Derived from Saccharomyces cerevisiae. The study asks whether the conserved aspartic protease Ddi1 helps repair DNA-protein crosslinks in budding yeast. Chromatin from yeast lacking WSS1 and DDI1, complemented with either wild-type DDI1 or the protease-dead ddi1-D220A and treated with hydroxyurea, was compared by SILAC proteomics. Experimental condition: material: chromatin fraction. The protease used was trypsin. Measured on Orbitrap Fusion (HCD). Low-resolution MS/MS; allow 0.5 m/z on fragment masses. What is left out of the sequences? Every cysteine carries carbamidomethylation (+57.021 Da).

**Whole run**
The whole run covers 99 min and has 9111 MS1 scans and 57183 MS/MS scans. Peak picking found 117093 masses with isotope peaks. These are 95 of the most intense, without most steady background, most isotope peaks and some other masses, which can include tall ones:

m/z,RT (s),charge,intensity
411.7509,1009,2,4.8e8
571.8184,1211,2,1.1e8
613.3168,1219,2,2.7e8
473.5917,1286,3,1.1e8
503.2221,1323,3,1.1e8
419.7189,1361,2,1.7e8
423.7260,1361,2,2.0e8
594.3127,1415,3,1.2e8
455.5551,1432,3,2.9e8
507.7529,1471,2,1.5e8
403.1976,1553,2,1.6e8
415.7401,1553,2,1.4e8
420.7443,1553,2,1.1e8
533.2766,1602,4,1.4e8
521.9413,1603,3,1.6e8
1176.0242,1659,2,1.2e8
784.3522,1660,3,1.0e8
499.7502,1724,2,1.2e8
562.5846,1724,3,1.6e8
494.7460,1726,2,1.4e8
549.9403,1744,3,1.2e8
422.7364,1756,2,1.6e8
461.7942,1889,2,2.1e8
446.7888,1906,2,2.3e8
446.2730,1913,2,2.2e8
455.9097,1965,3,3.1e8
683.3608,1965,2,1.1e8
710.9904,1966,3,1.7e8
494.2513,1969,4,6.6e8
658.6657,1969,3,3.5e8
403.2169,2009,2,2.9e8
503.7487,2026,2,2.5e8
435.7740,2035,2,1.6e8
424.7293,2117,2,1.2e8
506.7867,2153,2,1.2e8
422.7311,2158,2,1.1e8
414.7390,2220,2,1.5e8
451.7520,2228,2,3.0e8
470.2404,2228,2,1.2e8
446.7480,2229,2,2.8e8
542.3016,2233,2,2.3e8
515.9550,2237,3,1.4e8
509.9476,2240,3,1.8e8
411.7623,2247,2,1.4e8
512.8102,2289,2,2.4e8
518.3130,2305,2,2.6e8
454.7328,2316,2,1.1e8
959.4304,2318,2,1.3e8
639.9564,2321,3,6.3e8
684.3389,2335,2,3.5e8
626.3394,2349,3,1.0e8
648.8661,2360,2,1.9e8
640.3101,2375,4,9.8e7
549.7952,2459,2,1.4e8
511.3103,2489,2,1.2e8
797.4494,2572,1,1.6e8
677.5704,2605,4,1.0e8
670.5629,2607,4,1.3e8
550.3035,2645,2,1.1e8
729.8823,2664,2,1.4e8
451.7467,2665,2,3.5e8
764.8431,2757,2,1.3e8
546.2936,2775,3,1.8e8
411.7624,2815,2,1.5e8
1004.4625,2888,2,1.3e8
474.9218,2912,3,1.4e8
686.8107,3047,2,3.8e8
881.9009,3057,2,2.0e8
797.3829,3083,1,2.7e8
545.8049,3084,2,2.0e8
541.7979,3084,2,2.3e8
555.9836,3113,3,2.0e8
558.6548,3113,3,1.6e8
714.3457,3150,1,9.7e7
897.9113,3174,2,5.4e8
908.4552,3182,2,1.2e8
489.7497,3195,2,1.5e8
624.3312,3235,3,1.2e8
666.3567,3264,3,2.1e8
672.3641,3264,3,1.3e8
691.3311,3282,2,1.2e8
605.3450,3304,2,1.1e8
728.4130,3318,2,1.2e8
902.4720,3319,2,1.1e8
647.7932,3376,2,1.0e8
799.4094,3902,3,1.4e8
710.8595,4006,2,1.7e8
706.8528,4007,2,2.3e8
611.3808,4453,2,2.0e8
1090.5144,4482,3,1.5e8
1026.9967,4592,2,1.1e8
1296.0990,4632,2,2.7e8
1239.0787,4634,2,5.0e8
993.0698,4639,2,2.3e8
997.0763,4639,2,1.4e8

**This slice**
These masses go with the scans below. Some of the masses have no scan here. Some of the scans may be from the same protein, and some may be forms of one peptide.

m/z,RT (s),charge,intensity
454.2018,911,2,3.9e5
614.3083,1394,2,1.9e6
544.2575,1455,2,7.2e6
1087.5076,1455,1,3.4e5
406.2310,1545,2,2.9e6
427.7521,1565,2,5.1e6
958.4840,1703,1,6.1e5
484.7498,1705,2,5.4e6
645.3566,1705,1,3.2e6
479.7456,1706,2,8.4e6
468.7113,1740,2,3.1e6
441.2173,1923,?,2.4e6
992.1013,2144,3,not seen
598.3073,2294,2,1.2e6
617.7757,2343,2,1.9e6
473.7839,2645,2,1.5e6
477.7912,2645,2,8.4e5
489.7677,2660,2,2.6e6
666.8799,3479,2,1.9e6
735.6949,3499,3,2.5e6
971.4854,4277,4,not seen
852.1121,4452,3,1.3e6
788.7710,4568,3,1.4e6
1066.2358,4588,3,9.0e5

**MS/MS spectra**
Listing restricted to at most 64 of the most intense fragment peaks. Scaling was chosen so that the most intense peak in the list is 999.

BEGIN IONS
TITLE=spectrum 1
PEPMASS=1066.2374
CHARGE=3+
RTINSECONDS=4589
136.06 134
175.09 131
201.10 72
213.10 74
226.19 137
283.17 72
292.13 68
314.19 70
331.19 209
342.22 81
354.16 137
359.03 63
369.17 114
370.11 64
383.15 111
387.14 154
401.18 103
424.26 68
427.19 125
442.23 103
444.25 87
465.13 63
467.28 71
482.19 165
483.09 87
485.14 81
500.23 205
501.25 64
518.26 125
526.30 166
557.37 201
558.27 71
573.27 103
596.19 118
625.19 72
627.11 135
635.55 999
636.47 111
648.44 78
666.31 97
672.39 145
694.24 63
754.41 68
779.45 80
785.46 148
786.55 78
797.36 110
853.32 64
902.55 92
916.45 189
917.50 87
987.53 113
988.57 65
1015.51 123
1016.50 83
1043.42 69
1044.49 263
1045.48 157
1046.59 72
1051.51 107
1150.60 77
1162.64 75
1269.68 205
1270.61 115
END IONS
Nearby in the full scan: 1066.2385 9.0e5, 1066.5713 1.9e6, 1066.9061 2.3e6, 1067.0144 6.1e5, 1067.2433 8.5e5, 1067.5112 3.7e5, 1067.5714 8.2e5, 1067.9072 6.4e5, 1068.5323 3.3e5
Interpreted peaks:
* 635.55 = y12^2
* 1044.49 = y10
* 331.19 = y3
* 500.23 = b5-18
* 1269.68 = y12
* 557.37 = y5
* 916.45 = y8 or a9
* 1045.48 = y10+i
* 387.14 = b4
* 785.46 = y7
* 672.39 = y6
* 175.09 = y1
* 427.19 = y4-17
* 518.26 = b5
* 1015.51 = a10
* 1270.61 = y12+i
* 369.17 = b4-18
* 987.53 = y9
* 797.36 = b8-18
* 444.25 = y4
* 786.55 = y7+i
* 283.17 = b3-17
* 201.10 = b2
* 558.27 = y5+i
* 314.19 = y3-17
* 1043.42 = b10
* 988.57 = y9+i
* 501.25 = b5-18+i
Candidate: ISVSMPSIEVGTIGGGTVLEPQGAMLDLLGVR
Probability: 90%
Alternative assignments: none
From: 3-hydroxy-3-methylglutaryl-coenzyme A reductase 1 (HMG1, P12683) (or a close relative)

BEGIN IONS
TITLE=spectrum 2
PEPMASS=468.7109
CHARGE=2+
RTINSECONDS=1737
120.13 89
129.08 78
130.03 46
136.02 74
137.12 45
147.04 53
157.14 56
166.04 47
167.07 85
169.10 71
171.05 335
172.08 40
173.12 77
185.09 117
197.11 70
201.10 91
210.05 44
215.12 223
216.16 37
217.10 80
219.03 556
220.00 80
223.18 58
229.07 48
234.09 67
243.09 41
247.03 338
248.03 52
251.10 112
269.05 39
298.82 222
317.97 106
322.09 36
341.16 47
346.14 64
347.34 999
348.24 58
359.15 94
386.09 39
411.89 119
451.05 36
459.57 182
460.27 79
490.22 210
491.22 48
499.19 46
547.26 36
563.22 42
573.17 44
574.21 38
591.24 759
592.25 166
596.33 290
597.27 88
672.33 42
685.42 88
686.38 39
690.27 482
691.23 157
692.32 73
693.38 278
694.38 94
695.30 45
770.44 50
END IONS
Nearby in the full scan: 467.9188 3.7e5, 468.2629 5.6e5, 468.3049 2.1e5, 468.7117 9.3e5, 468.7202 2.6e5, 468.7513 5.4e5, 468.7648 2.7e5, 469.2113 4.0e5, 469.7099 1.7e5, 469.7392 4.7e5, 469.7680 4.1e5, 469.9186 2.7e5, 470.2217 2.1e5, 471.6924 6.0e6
Interpreted peaks:
* 591.24 = y5
* 219.03 = a2
* 690.27 = y6
* 247.03 = b2
* 490.22 = y4
* 459.57 = precursor-18^2
* 592.25 = y5+i
* 691.23 = y6+i
* 185.09 = y1
* 317.97 = a3
* 359.15 = y3
* 167.07 = y1-18
* 346.14 = b3
* 229.07 = b2-18
* 491.22 = y4+i
* 341.16 = y3-18
* 573.17 = y5-18
* 672.33 = y6-18
Candidate: DMVTMSSR[+10.0083]
Probability: 99%
Alternative assignments: none
From: Aspartate aminotransferase, cytoplasmic (AAT2, P23542)

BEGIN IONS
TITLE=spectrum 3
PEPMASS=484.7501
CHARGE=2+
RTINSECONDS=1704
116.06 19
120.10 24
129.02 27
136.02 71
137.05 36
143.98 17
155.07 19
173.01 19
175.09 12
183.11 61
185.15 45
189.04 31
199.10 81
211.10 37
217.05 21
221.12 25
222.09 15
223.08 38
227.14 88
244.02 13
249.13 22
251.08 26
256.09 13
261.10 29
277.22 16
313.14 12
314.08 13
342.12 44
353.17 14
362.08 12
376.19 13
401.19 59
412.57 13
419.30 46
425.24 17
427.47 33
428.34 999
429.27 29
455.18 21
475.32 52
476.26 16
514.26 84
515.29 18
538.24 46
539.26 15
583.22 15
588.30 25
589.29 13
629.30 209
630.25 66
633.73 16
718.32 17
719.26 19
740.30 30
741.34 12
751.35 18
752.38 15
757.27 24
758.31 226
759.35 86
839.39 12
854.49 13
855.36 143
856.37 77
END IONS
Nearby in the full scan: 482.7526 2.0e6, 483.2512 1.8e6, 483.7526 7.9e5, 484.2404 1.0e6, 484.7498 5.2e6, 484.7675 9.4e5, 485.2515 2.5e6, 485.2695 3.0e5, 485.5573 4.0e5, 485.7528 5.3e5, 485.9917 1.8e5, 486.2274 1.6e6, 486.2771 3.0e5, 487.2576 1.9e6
Interpreted peaks:
* 428.34 = y7^2
* 758.31 = y6
* 629.30 = y5
* 855.36 = y7
* 759.35 = y6+i
* 514.26 = y4
* 856.37 = y7+i
* 630.25 = y5+i
* 183.11 = a2
* 401.19 = y3
* 185.15 = y1
* 211.10 = b2
* 740.30 = y6-18
* 455.18 = b4
* 515.29 = y4+i
Candidate: LPEDISER[+10.0083]
Probability: 99%
Alternative assignments: none
From: Uracil phosphoribosyltransferase (FUR1, P18562)

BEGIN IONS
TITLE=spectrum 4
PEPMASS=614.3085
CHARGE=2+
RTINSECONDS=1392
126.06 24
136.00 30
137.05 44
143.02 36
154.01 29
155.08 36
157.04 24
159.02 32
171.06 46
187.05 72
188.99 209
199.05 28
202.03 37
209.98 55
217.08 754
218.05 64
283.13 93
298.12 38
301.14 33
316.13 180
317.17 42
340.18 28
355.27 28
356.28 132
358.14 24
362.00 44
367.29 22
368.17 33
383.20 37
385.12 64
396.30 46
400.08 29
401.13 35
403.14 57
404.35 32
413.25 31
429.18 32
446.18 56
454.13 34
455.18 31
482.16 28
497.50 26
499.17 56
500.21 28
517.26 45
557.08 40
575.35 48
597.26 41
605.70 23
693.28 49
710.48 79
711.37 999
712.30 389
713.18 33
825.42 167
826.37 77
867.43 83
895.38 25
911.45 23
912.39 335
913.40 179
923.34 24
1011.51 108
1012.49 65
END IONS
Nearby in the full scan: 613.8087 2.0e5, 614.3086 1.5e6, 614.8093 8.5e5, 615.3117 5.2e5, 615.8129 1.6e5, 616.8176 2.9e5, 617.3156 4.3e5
Interpreted peaks:
* 711.37 = y7
* 217.08 = b2
* 712.30 = y7+i
* 912.39 = y9
* 188.99 = a2
* 316.13 = b3
* 913.40 = y9+i
* 825.42 = y8
* 356.28 = y7^2
* 1011.51 = y10
* 283.13 = y3
* 826.37 = y8+i
* 1012.49 = y10+i
* 385.12 = b4-18
* 403.14 = b4
* 446.18 = y4
* 693.28 = b7-18
* 137.05 = y1-18
* 298.12 = b3-18
* 155.08 = y1
* 429.18 = y4-17
* 136.00 = immonium Y
* 199.05 = b2-18
* 895.38 = y9-17
Candidate: SEVSNPPAYGAK[+8.0142]
Probability: 99%
Alternative assignments: none
From: Aspartate aminotransferase, cytoplasmic (AAT2, P23542)

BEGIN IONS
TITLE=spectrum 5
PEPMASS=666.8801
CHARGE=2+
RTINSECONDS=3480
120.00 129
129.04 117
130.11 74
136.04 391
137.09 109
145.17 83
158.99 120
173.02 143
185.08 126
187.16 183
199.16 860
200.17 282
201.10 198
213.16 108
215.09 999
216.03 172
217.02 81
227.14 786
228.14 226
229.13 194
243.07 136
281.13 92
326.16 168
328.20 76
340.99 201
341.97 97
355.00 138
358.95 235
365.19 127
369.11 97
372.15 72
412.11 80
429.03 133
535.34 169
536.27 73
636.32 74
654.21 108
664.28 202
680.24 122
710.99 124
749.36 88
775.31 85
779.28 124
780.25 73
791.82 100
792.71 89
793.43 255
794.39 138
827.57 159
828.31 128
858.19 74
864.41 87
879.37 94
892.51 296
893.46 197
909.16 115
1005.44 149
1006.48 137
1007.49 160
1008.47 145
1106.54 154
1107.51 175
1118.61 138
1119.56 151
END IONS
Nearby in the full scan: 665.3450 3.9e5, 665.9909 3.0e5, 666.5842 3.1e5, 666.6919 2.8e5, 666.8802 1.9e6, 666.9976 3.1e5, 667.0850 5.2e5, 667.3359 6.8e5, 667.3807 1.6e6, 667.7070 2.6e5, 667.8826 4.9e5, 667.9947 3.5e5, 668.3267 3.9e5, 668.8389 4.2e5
Interpreted peaks:
* 215.09 = y2
* 199.16 = a2
* 227.14 = b2
* 326.16 = b3
* 1007.49 = y9
* 1106.54 = y10
* 1005.44 = b9
* 1118.61 = b10
* 749.36 = y7
* 328.20 = y3
Candidate: LLVEEGLNHLPV
Probability: 60%
Alternative assignments: none
From: Uracil phosphoribosyltransferase (FUR1, P18562), if the peptide is right

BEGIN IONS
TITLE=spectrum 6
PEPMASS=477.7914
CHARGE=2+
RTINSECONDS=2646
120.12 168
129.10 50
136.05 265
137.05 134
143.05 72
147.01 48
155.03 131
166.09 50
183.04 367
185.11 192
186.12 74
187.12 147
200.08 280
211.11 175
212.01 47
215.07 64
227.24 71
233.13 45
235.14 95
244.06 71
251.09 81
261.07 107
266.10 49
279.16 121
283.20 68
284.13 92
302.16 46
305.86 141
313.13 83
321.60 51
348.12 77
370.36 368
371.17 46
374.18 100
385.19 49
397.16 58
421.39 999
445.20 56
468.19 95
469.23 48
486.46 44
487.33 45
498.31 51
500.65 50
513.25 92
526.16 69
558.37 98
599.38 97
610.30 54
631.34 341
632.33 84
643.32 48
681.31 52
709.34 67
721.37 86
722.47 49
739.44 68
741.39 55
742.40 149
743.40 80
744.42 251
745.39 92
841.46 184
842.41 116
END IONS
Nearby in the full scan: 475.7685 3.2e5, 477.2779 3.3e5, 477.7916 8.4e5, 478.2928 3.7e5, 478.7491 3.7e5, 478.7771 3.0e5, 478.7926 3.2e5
Interpreted peaks:
* 421.39 = y7^2
* 183.04 = a2
* 631.34 = y5
* 136.05 = immonium Y
* 744.42 = y6
* 841.46 = y7
* 211.11 = b2
* 155.03 = y1
* 842.41 = y7+i
* 558.37 = b5
* 468.19 = y4
* 284.13 = y2
* 745.39 = y6+i
* 632.33 = y5+i
* 397.16 = y3
* 266.10 = y2-18
* 487.33 = b4
Candidate: LPLYALEK[+8.0142]
Probability: 99%
Alternative assignments: none
From: 3-hydroxy-3-methylglutaryl-coenzyme A reductase 1 (HMG1, P12683)

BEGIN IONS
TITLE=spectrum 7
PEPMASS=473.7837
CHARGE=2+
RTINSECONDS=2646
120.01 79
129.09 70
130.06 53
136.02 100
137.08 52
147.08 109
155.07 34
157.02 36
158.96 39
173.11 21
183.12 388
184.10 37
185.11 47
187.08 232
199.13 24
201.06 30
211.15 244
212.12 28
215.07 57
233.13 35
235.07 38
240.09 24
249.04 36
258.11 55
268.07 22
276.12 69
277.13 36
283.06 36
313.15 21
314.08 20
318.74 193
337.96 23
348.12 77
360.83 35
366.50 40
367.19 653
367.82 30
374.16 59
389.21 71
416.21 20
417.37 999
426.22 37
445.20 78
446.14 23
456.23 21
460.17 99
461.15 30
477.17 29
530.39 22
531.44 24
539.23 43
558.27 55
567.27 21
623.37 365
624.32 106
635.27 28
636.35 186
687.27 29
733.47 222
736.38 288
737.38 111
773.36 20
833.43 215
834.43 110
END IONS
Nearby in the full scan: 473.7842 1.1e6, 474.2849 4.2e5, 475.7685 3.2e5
Against scan 6, the neutral mass is about 8.02 Da lighter. Shared peaks include scan 6's b2 and b5. Moved by the same mass: that scan's y1 to 147.08, y2 to 276.12, y3 to 389.21, y4 to 460.17, y5 to 623.37.
Interpreted peaks:
* 417.37 = y7^2
* 183.12 = a2
* 623.37 = y5
* 736.38 = y6
* 211.15 = b2
* 833.43 = y7
* 737.38 = y6+i
* 834.43 = y7+i
* 147.08 = y1
* 624.32 = y5+i
* 136.02 = immonium Y
* 460.17 = y4
* 389.21 = y3
* 129.09 = y1-18
* 276.12 = y2
* 258.11 = y2-18
* 558.27 = b5
* 461.15 = y4+i
Candidate: LPLYALEK
Probability: 99%
Alternative assignments: none
From: 3-hydroxy-3-methylglutaryl-coenzyme A reductase 1 (HMG1, P12683)

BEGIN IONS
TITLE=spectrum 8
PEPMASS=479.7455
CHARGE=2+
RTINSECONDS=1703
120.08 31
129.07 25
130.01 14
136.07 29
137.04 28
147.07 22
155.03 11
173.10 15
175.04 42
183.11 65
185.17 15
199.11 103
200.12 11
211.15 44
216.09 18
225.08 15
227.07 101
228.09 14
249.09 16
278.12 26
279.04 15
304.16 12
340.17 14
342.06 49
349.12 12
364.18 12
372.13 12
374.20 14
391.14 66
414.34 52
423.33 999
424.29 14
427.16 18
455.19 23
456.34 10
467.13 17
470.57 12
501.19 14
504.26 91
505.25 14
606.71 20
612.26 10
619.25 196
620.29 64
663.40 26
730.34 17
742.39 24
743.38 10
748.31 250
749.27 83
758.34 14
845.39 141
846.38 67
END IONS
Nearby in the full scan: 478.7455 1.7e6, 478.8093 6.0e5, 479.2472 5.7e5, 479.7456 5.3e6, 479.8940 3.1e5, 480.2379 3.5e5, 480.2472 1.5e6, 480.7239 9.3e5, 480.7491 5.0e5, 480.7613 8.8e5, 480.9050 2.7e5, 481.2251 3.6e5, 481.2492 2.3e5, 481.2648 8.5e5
Compared with scan 3, this peptide measures about 10.01 Da lighter. Recurring here: that scan's b2 and b4. Shifted by that mass: that scan's y1 to 175.04, y3 to 391.14, y4 to 504.26, y5 to 619.25, y6 to 748.31.
Interpreted peaks:
* 423.33 = y7^2
* 748.31 = y6
* 619.25 = y5
* 845.39 = y7
* 504.26 = y4
* 749.27 = y6+i
* 846.38 = y7+i
* 391.14 = y3
* 183.11 = a2
* 620.29 = y5+i
* 414.34 = y7-18^2
* 211.15 = b2
* 175.04 = y1
* 455.19 = b4
* 505.25 = y4+i
Candidate: LPEDISER
Probability: 99%
Alternative assignments: none
From: Uracil phosphoribosyltransferase (FUR1, P18562)

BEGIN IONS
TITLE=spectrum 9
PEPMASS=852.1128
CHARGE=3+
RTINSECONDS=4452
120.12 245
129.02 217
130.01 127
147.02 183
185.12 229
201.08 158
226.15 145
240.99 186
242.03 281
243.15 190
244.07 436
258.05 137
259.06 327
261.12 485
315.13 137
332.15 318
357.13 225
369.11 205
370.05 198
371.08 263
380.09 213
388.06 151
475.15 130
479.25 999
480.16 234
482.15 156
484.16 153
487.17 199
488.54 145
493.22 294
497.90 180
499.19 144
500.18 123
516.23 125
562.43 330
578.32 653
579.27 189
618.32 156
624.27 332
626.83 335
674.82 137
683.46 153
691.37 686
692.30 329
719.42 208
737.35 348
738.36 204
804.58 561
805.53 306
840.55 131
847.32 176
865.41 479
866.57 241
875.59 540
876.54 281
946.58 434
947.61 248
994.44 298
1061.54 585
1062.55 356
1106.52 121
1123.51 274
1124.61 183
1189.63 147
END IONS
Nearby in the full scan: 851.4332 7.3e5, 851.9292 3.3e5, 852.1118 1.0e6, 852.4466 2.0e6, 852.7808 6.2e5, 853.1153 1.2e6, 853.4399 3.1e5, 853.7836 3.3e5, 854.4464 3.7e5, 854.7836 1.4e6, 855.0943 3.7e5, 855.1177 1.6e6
Interpreted peaks:
* 479.25 = y4
* 691.37 = y6
* 578.32 = y5
* 1061.54 = y10
* 804.58 = y7
* 875.59 = y8
* 261.12 = y2
* 865.41 = b7
* 244.07 = y2-17
* 946.58 = y9
* 1062.55 = y10+i
* 737.35 = b6
* 626.83 = b10^2
* 624.27 = b5
* 562.43 = b9^2
* 692.30 = y6+i
* 332.15 = y3
* 805.53 = y7+i
* 994.44 = b8
* 493.22 = b4
* 876.54 = y8+i
* 1123.51 = b9
* 947.61 = y9+i
* 120.12 = immonium F
* 866.57 = b7+i
* 480.16 = y4+i
* 129.02 = y1-18
* 380.09 = b3
* 719.42 = b6-18
* 369.11 = b6^2
* 738.36 = b6+i
* 579.27 = y5+i
* 147.02 = y1
* 1124.61 = b9+i
* 497.90 = b8^2
* 847.32 = b7-18
* 683.46 = b11^2
* 1189.63 = y11
* 674.82 = b11-17^2 or b11-18^2
* 315.13 = y3-17
* 840.55 = b14^2
* 475.15 = b4-18
* 1106.52 = b9-17
Candidate: ELHLMLQEEELQDAALLVFANK
Probability: 99%
Alternative assignments: none
From: ADP-ribosylation factor-like protein 1 (ARL1, P38116)

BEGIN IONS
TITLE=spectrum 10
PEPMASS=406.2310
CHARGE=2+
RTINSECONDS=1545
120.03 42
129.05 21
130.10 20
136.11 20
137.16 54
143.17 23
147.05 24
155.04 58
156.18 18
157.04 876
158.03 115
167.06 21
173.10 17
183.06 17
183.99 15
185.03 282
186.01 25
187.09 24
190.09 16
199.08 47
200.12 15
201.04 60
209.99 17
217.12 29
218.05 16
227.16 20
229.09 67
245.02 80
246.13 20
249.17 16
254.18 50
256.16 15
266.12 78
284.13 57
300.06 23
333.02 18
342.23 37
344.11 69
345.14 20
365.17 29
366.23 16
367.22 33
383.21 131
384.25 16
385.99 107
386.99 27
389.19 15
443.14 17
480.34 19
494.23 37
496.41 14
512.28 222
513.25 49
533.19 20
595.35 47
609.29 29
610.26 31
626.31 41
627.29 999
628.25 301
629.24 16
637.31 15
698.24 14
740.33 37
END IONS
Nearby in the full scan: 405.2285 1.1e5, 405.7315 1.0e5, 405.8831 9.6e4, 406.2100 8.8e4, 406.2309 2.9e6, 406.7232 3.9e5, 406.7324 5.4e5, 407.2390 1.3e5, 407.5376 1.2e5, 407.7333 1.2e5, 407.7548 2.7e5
Interpreted peaks:
* 627.29 = y5
* 157.04 = a2
* 628.25 = y5+i
* 185.03 = y1 or b2
* 512.28 = y4
* 383.21 = y3
* 266.12 = y2-18
* 284.13 = y2
* 513.25 = y4+i
* 494.23 = y4-18
* 740.33 = y6
* 365.17 = y3-18
* 300.06 = b3
* 384.25 = y3+i
Candidate: AIDEVVR[+10.0083]
Probability: 99%
Alternative assignments: none
From: Aspartate aminotransferase, cytoplasmic (AAT2, P23542)

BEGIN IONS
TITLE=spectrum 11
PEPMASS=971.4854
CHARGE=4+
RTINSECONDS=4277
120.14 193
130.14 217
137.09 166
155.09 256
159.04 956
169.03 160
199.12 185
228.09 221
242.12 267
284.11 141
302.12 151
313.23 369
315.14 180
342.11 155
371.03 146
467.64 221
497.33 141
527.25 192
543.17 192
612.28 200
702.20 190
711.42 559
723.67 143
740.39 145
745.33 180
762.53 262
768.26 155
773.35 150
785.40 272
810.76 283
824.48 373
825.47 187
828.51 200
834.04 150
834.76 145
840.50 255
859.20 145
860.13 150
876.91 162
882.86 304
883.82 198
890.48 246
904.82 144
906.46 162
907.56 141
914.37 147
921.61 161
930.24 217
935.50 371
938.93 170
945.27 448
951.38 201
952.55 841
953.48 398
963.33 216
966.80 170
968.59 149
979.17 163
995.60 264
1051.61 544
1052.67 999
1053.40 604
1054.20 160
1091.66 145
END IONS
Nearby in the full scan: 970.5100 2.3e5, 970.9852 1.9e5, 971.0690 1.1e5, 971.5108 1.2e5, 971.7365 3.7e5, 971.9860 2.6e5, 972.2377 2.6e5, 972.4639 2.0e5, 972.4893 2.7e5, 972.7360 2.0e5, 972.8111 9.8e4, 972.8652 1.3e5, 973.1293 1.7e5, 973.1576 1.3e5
Interpreted peaks:
* 1052.67 = b20^2
* 159.04 = immonium W
* 952.55 = y9
* 711.42 = y7
* 1051.61 = y10
* 953.48 = y9+i
* 824.48 = y8
* 935.50 = y9-17
* 313.23 = y3
* 882.86 = b25^3
* 242.12 = y2
* 155.09 = y1
* 890.48 = y16^2
* 612.28 = y6
* 120.14 = immonium F
* 527.25 = a6
* 702.20 = b7 or b20^3
* 825.47 = y8+i
* 137.09 = y1-18
* 169.03 = b2
* 497.33 = y5
Candidate: APEGSIFVLHSCAHNPTGLDPTSEQWVQIVDAIASK[+8.0142]
Probability: 99%
Alternative assignments: none
From: Aspartate aminotransferase, cytoplasmic (AAT2, P23542)

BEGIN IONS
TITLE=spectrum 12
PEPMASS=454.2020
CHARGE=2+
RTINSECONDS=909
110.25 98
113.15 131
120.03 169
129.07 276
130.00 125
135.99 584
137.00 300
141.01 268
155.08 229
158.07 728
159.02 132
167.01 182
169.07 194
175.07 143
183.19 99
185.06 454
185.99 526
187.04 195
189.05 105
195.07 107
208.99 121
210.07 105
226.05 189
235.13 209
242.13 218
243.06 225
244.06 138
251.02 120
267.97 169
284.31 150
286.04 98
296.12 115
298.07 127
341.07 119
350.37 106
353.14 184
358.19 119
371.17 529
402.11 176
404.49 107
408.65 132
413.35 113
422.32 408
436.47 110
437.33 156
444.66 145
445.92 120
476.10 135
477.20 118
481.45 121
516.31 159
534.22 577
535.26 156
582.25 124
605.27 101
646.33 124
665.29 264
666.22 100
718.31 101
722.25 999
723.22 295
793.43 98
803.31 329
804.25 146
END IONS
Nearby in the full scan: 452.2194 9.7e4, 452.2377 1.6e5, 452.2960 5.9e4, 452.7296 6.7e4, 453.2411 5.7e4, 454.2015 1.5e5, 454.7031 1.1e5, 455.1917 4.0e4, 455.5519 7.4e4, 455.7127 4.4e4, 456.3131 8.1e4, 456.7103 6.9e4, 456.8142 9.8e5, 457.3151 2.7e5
Interpreted peaks:
* 722.25 = y6
* 158.07 = a2
* 135.99 = immonium Y
* 534.22 = y4
* 371.17 = y3
* 185.99 = b2
* 185.06 = y1
* 665.29 = y5
* 243.06 = b3
* 169.07 = b2-17
* 226.05 = b3-17
* 535.26 = y4+i
* 296.12 = y2-18
* 666.22 = y5+i
* 793.43 = y7
Candidate: NAGMYGER[+10.0083]
Probability: 99%
Alternative assignments: none
From: Aspartate aminotransferase, cytoplasmic (AAT2, P23542)

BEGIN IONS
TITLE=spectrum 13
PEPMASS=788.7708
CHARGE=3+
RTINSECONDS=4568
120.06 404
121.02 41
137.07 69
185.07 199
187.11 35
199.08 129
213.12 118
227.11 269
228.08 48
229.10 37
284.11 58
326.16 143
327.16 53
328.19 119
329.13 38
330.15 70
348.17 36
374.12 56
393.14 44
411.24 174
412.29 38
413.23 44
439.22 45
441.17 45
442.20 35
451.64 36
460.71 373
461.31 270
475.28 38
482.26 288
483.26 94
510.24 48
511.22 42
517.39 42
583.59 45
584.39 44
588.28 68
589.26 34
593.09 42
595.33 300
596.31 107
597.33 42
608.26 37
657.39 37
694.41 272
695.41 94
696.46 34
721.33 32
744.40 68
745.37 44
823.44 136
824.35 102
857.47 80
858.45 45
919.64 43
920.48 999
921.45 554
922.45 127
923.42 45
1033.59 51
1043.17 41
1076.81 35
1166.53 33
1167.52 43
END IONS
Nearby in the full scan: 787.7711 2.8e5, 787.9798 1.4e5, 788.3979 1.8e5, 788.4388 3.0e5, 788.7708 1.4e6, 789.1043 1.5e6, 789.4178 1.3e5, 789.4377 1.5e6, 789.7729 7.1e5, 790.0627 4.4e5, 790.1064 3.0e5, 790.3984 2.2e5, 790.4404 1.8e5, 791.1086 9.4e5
Interpreted peaks:
* 920.48 = y8
* 921.45 = y8+i
* 120.06 = immonium F
* 460.71 = y8^2
* 595.33 = y5
* 482.26 = y4
* 694.41 = y6
* 185.07 = y1
* 411.24 = y3
* 823.44 = y7
* 328.19 = b3
* 213.12 = b2
* 596.31 = y5+i
* 483.26 = y4+i
* 695.41 = y6+i
* 588.28 = b5
* 1033.59 = y9
* 441.17 = b4
* 413.23 = a4
* 393.14 = y3-18
* 517.39 = y9^2
* 589.26 = b5+i
Candidate: VLDLFK[+8.0142]PFESFLPEVIAPER[+10.0083]
Probability: 99%
Alternative assignments: none
From: Protein transport protein SEC61 (SEC61, P32915)

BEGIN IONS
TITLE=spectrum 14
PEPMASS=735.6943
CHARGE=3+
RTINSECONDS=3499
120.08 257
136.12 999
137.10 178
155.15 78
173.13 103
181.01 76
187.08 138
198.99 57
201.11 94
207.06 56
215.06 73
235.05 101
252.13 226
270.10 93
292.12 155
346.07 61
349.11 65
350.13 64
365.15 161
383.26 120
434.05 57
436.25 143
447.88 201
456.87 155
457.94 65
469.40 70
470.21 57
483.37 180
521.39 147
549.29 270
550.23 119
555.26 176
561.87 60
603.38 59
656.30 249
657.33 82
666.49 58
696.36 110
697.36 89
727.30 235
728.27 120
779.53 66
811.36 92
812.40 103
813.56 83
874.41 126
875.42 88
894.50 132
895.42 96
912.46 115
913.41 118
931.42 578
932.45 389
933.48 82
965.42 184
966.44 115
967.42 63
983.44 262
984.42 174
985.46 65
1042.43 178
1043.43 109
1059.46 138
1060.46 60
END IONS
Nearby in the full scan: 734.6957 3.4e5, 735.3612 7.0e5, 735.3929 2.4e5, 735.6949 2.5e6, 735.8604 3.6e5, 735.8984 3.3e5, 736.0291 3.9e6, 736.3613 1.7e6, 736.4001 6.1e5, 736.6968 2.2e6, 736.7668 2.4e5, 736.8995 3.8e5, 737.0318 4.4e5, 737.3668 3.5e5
Interpreted peaks:
* 136.12 = immonium Y
* 931.42 = y9
* 932.45 = y9+i
* 549.29 = b5
* 983.44 = b9
* 120.08 = immonium F
* 656.30 = y6
* 727.30 = y7
* 252.13 = b2 or y2-18
* 965.42 = b9-18
* 1042.43 = y10-17
* 555.26 = y5
* 984.42 = b9+i
* 365.15 = b3
* 456.87 = b8^2
* 436.25 = b4
* 1059.46 = y10
* 894.50 = b8-18
* 874.41 = y8
* 383.26 = y3
* 728.27 = y7+i
* 550.23 = b5+i
* 913.41 = y9-18
* 912.46 = b8
* 696.36 = b6
* 1043.43 = y10-17+i
* 235.05 = b2-17
* 270.10 = y2
* 811.36 = b7
* 875.42 = y8+i
* 657.33 = y6+i
* 155.15 = y1
* 1060.46 = y10+i
* 666.49 = b12^2
Candidate: NHIALFDTAYQGFATGDLDK[+8.0142]
Probability: 99%
Alternative assignments: none
From: Aspartate aminotransferase, cytoplasmic (AAT2, P23542)

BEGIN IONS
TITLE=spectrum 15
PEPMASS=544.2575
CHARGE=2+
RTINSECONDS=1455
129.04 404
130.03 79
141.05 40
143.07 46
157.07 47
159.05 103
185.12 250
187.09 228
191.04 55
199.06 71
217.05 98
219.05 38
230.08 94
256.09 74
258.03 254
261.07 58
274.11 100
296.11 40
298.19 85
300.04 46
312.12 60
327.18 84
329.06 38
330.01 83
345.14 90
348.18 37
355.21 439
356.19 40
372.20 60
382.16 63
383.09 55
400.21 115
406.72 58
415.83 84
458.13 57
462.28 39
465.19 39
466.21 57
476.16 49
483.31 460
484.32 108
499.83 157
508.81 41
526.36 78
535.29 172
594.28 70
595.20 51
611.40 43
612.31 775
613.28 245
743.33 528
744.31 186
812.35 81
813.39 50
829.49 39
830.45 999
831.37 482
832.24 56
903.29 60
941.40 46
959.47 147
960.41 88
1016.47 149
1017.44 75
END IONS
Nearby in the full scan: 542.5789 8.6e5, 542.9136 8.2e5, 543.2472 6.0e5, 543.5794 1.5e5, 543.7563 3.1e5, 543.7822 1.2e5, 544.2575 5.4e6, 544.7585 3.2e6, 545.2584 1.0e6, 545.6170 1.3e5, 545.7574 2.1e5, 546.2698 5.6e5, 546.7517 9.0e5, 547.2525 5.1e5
Interpreted peaks:
* 830.45 = y7
* 612.31 = y5
* 743.33 = y6
* 831.37 = y7+i
* 483.31 = y4
* 355.21 = y3
* 129.04 = b2
* 258.03 = b3
* 185.12 = y1
* 613.28 = y5+i
* 744.31 = y6+i
* 535.29 = precursor-18^2
* 499.83 = y9-18^2
* 1016.47 = y9
* 959.47 = y8
* 484.32 = y4+i
* 230.08 = a3
* 345.14 = b4
* 960.41 = y8+i
* 298.19 = y2
* 327.18 = b4-18
* 415.83 = y7^2
* 812.35 = y7-18
* 1017.44 = y9+i
* 594.28 = y5-18
* 372.20 = y6^2
* 903.29 = b9
* 458.13 = b5-18
* 466.21 = y4-17
* 476.16 = b5
* 941.40 = y8-18
* 508.81 = y9^2
* 356.19 = y3+i
* 465.19 = y4-18
Candidate: AGESMEQGLR[+10.0083]
Probability: 99%
Alternative assignments: none
From: Uracil phosphoribosyltransferase (FUR1, P18562)

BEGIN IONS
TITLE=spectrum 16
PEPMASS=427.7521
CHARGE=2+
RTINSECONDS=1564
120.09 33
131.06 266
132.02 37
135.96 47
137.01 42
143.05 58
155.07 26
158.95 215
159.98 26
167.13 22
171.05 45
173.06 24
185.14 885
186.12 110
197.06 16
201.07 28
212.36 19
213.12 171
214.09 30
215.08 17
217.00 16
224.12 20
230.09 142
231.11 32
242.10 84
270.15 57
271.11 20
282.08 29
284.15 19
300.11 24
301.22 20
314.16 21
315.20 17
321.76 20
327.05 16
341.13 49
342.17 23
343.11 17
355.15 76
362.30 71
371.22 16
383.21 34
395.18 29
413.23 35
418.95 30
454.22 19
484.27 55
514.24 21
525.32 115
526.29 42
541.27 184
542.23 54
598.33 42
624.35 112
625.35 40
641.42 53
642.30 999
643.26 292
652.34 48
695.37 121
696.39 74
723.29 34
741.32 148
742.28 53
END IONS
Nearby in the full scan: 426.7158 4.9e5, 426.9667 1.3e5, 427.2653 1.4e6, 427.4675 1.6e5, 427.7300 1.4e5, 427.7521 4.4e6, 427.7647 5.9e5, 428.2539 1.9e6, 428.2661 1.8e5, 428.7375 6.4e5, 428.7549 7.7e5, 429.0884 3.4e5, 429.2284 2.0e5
Interpreted peaks:
* 642.30 = y6
* 185.14 = y1 or a2
* 643.26 = y6+i
* 541.27 = y5
* 213.12 = b2
* 741.32 = y7
* 624.35 = y6-18
* 484.27 = y4
* 542.23 = y5+i
* 742.28 = y7+i
* 652.34 = b7-18
* 413.23 = y3
* 723.29 = y7-18
* 395.18 = y3-18
* 282.08 = y2-18
* 300.11 = y2
* 167.13 = y1-18
* 314.16 = b3
* 371.22 = b4
Candidate: IVTGALDR[+10.0083]
Probability: 99%
Alternative assignments: none
From: Uracil phosphoribosyltransferase (FUR1, P18562)

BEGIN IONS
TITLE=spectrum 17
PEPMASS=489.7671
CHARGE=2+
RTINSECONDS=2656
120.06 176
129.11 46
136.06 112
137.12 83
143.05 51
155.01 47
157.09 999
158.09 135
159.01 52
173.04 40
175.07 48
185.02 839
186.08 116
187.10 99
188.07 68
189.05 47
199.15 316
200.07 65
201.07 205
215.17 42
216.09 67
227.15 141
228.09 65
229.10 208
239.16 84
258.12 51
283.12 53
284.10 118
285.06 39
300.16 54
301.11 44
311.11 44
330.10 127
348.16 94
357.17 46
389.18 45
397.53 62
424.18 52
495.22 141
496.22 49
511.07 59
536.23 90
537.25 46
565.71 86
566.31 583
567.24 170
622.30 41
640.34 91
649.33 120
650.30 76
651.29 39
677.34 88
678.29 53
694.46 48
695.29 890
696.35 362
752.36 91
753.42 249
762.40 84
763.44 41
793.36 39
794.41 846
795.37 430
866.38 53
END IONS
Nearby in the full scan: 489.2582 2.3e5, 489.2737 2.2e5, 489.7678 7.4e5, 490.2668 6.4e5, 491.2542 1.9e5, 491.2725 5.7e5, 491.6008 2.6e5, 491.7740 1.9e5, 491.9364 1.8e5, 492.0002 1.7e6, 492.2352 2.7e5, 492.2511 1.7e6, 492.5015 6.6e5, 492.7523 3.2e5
Interpreted peaks:
* 157.09 = a2
* 695.29 = y5
* 794.41 = y6
* 185.02 = y1 or b2
* 566.31 = y4
* 795.37 = y6+i
* 696.35 = y5+i
* 120.06 = immonium F
* 567.24 = y4+i
* 495.22 = y3
* 330.10 = y2-18
* 284.10 = b3
* 136.06 = immonium Y
* 348.16 = y2
* 677.34 = y5-18
* 496.22 = y3+i
Candidate: ALVEAFYR[+10.0083]
Probability: 99%
Alternative assignments: none
From: Protein transport protein SEC61 (SEC61, P32915)

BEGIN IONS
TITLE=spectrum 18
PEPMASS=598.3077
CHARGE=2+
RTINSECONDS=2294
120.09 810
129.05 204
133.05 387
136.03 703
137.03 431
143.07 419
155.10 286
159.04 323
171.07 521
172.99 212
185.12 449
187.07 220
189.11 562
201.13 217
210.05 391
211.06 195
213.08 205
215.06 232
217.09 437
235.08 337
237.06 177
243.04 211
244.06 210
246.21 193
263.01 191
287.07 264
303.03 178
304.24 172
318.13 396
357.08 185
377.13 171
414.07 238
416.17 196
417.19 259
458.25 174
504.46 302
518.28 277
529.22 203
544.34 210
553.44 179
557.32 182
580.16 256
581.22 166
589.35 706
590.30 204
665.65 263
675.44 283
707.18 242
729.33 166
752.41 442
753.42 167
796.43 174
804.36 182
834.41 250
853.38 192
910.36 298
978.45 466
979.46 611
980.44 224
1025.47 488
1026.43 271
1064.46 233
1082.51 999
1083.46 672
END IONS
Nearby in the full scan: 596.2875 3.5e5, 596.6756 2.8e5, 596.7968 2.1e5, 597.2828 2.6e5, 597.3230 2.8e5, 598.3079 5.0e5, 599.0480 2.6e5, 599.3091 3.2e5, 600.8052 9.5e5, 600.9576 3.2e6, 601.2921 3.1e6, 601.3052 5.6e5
Interpreted peaks:
* 1082.51 = y10
* 120.09 = immonium F
* 589.35 = precursor-18^2
* 136.03 = immonium Y
* 1083.46 = y10+i
* 171.07 = b2
* 1025.47 = y9
* 143.07 = a2
* 318.13 = y2
* 504.46 = y4 or y9-18^2
* 155.10 = y1
* 1026.43 = y9+i
* 417.19 = y3
* 1064.46 = y10-18
* 357.08 = b4
* 458.25 = b5
Candidate: IGEGTFSSVYK[+8.0142]
Probability: 99%
Alternative assignments: none
From: Cell division control protein 7 (CDC7, P06243)

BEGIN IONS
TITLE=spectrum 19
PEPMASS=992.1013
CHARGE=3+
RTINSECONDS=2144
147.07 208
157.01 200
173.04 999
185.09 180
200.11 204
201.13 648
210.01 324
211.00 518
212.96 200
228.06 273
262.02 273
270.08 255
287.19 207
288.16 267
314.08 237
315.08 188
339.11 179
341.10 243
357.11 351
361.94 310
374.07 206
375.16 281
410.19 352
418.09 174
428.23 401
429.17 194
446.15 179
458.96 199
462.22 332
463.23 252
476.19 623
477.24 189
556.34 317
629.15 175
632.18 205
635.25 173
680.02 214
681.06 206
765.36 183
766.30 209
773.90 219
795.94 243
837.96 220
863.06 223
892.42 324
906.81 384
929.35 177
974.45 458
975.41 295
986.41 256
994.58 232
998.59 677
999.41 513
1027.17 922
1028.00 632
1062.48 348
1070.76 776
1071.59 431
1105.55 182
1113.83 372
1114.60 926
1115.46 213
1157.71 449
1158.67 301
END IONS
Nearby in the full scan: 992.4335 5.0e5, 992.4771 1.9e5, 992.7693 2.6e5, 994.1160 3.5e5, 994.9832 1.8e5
Interpreted peaks:
* 173.04 = a2
* 1027.17 = y19^2
* 1070.76 = y20^2
* 998.59 = y18^2
* 201.13 = b2
* 1157.71 = y22^2
* 428.23 = b5-18
* 906.81 = y16^2
* 1113.83 = y21^2
* 410.19 = y7^2
* 357.11 = b4-18 or y3-18
* 1062.48 = y9
* 462.22 = y4
* 375.16 = y3 or b4
* 262.02 = y2
* 288.16 = b3
* 986.41 = precursor-18^3
* 270.08 = b3-18
* 863.06 = y15^2
* 147.07 = y1
* 446.15 = b5
Candidate: SLSSAQSSSSGPSSSSEEDDSRDIESLDK
Probability: 99%
Alternative assignments: none
From: 3-hydroxy-3-methylglutaryl-coenzyme A reductase 1 (HMG1, P12683)

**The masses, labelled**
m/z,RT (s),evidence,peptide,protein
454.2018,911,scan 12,NAGMYGER[+10.0083],AAT2
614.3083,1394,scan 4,SEVSNPPAYGAK[+8.0142],AAT2
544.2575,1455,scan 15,AGESMEQGLR[+10.0083],FUR1
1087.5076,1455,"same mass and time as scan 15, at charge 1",AGESMEQGLR[+10.0083],FUR1
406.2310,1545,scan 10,AIDEVVR[+10.0083],AAT2
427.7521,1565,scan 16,IVTGALDR[+10.0083],FUR1
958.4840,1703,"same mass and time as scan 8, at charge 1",LPEDISER,FUR1
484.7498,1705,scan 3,LPEDISER[+10.0083],FUR1
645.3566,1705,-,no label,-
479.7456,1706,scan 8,LPEDISER,FUR1
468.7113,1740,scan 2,DMVTMSSR[+10.0083],AAT2
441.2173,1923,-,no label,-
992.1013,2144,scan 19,SLSSAQSSSSGPSSSSEEDDSRDIESLDK,HMG1
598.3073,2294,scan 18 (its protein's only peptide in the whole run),IGEGTFSSVYK[+8.0142],CDC7 (rests on one peptide)
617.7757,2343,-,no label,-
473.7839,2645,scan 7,LPLYALEK,HMG1
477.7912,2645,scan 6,LPLYALEK[+8.0142],HMG1
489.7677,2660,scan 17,ALVEAFYR[+10.0083],SEC61
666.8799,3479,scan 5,LLVEEGLNHLPV (uncertain),"FUR1, if the peptide is right"
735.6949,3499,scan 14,NHIALFDTAYQGFATGDLDK[+8.0142],AAT2
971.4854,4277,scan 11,APEGSIFVLHSCAHNPTGLDPTSEQWVQIVDAIASK[+8.0142],AAT2
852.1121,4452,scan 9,ELHLMLQEEELQDAALLVFANK,ARL1
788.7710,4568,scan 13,VLDLFK[+8.0142]PFESFLPEVIAPER[+10.0083],SEC61
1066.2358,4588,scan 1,ISVSMPSIEVGTIGGGTVLEPQGAMLDLLGVR,HMG1 (or a close relative)

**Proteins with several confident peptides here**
- Scans 1, 6, 7 and 19: 3 peptides of 3-hydroxy-3-methylglutaryl-coenzyme A reductase 1 (HMG1, P12683). These scans cover residues 568-596, 630-637 and 947-978 of its 1054 residues. 1 of the peptides could also come from a close relative.
- Scans 2, 4, 10, 11, 12 and 14: 6 peptides of Aspartate aminotransferase, cytoplasmic (AAT2, P23542). These scans cover residues 174-229, 256-263, 294-305, 323-330 and 404-410 of its 418 residues.
- Scans 3, 8, 15 and 16: 3 peptides of Uracil phosphoribosyltransferase (FUR1, P18562). These scans cover residues 86-95, 124-131 and 187-194 of its 216 residues. Scan 5 may belong here too.
- Scans 13 and 17: 2 peptides of Protein transport protein SEC61 (SEC61, P32915). These scans cover residues 6-25 and 231-238 of its 480 residues.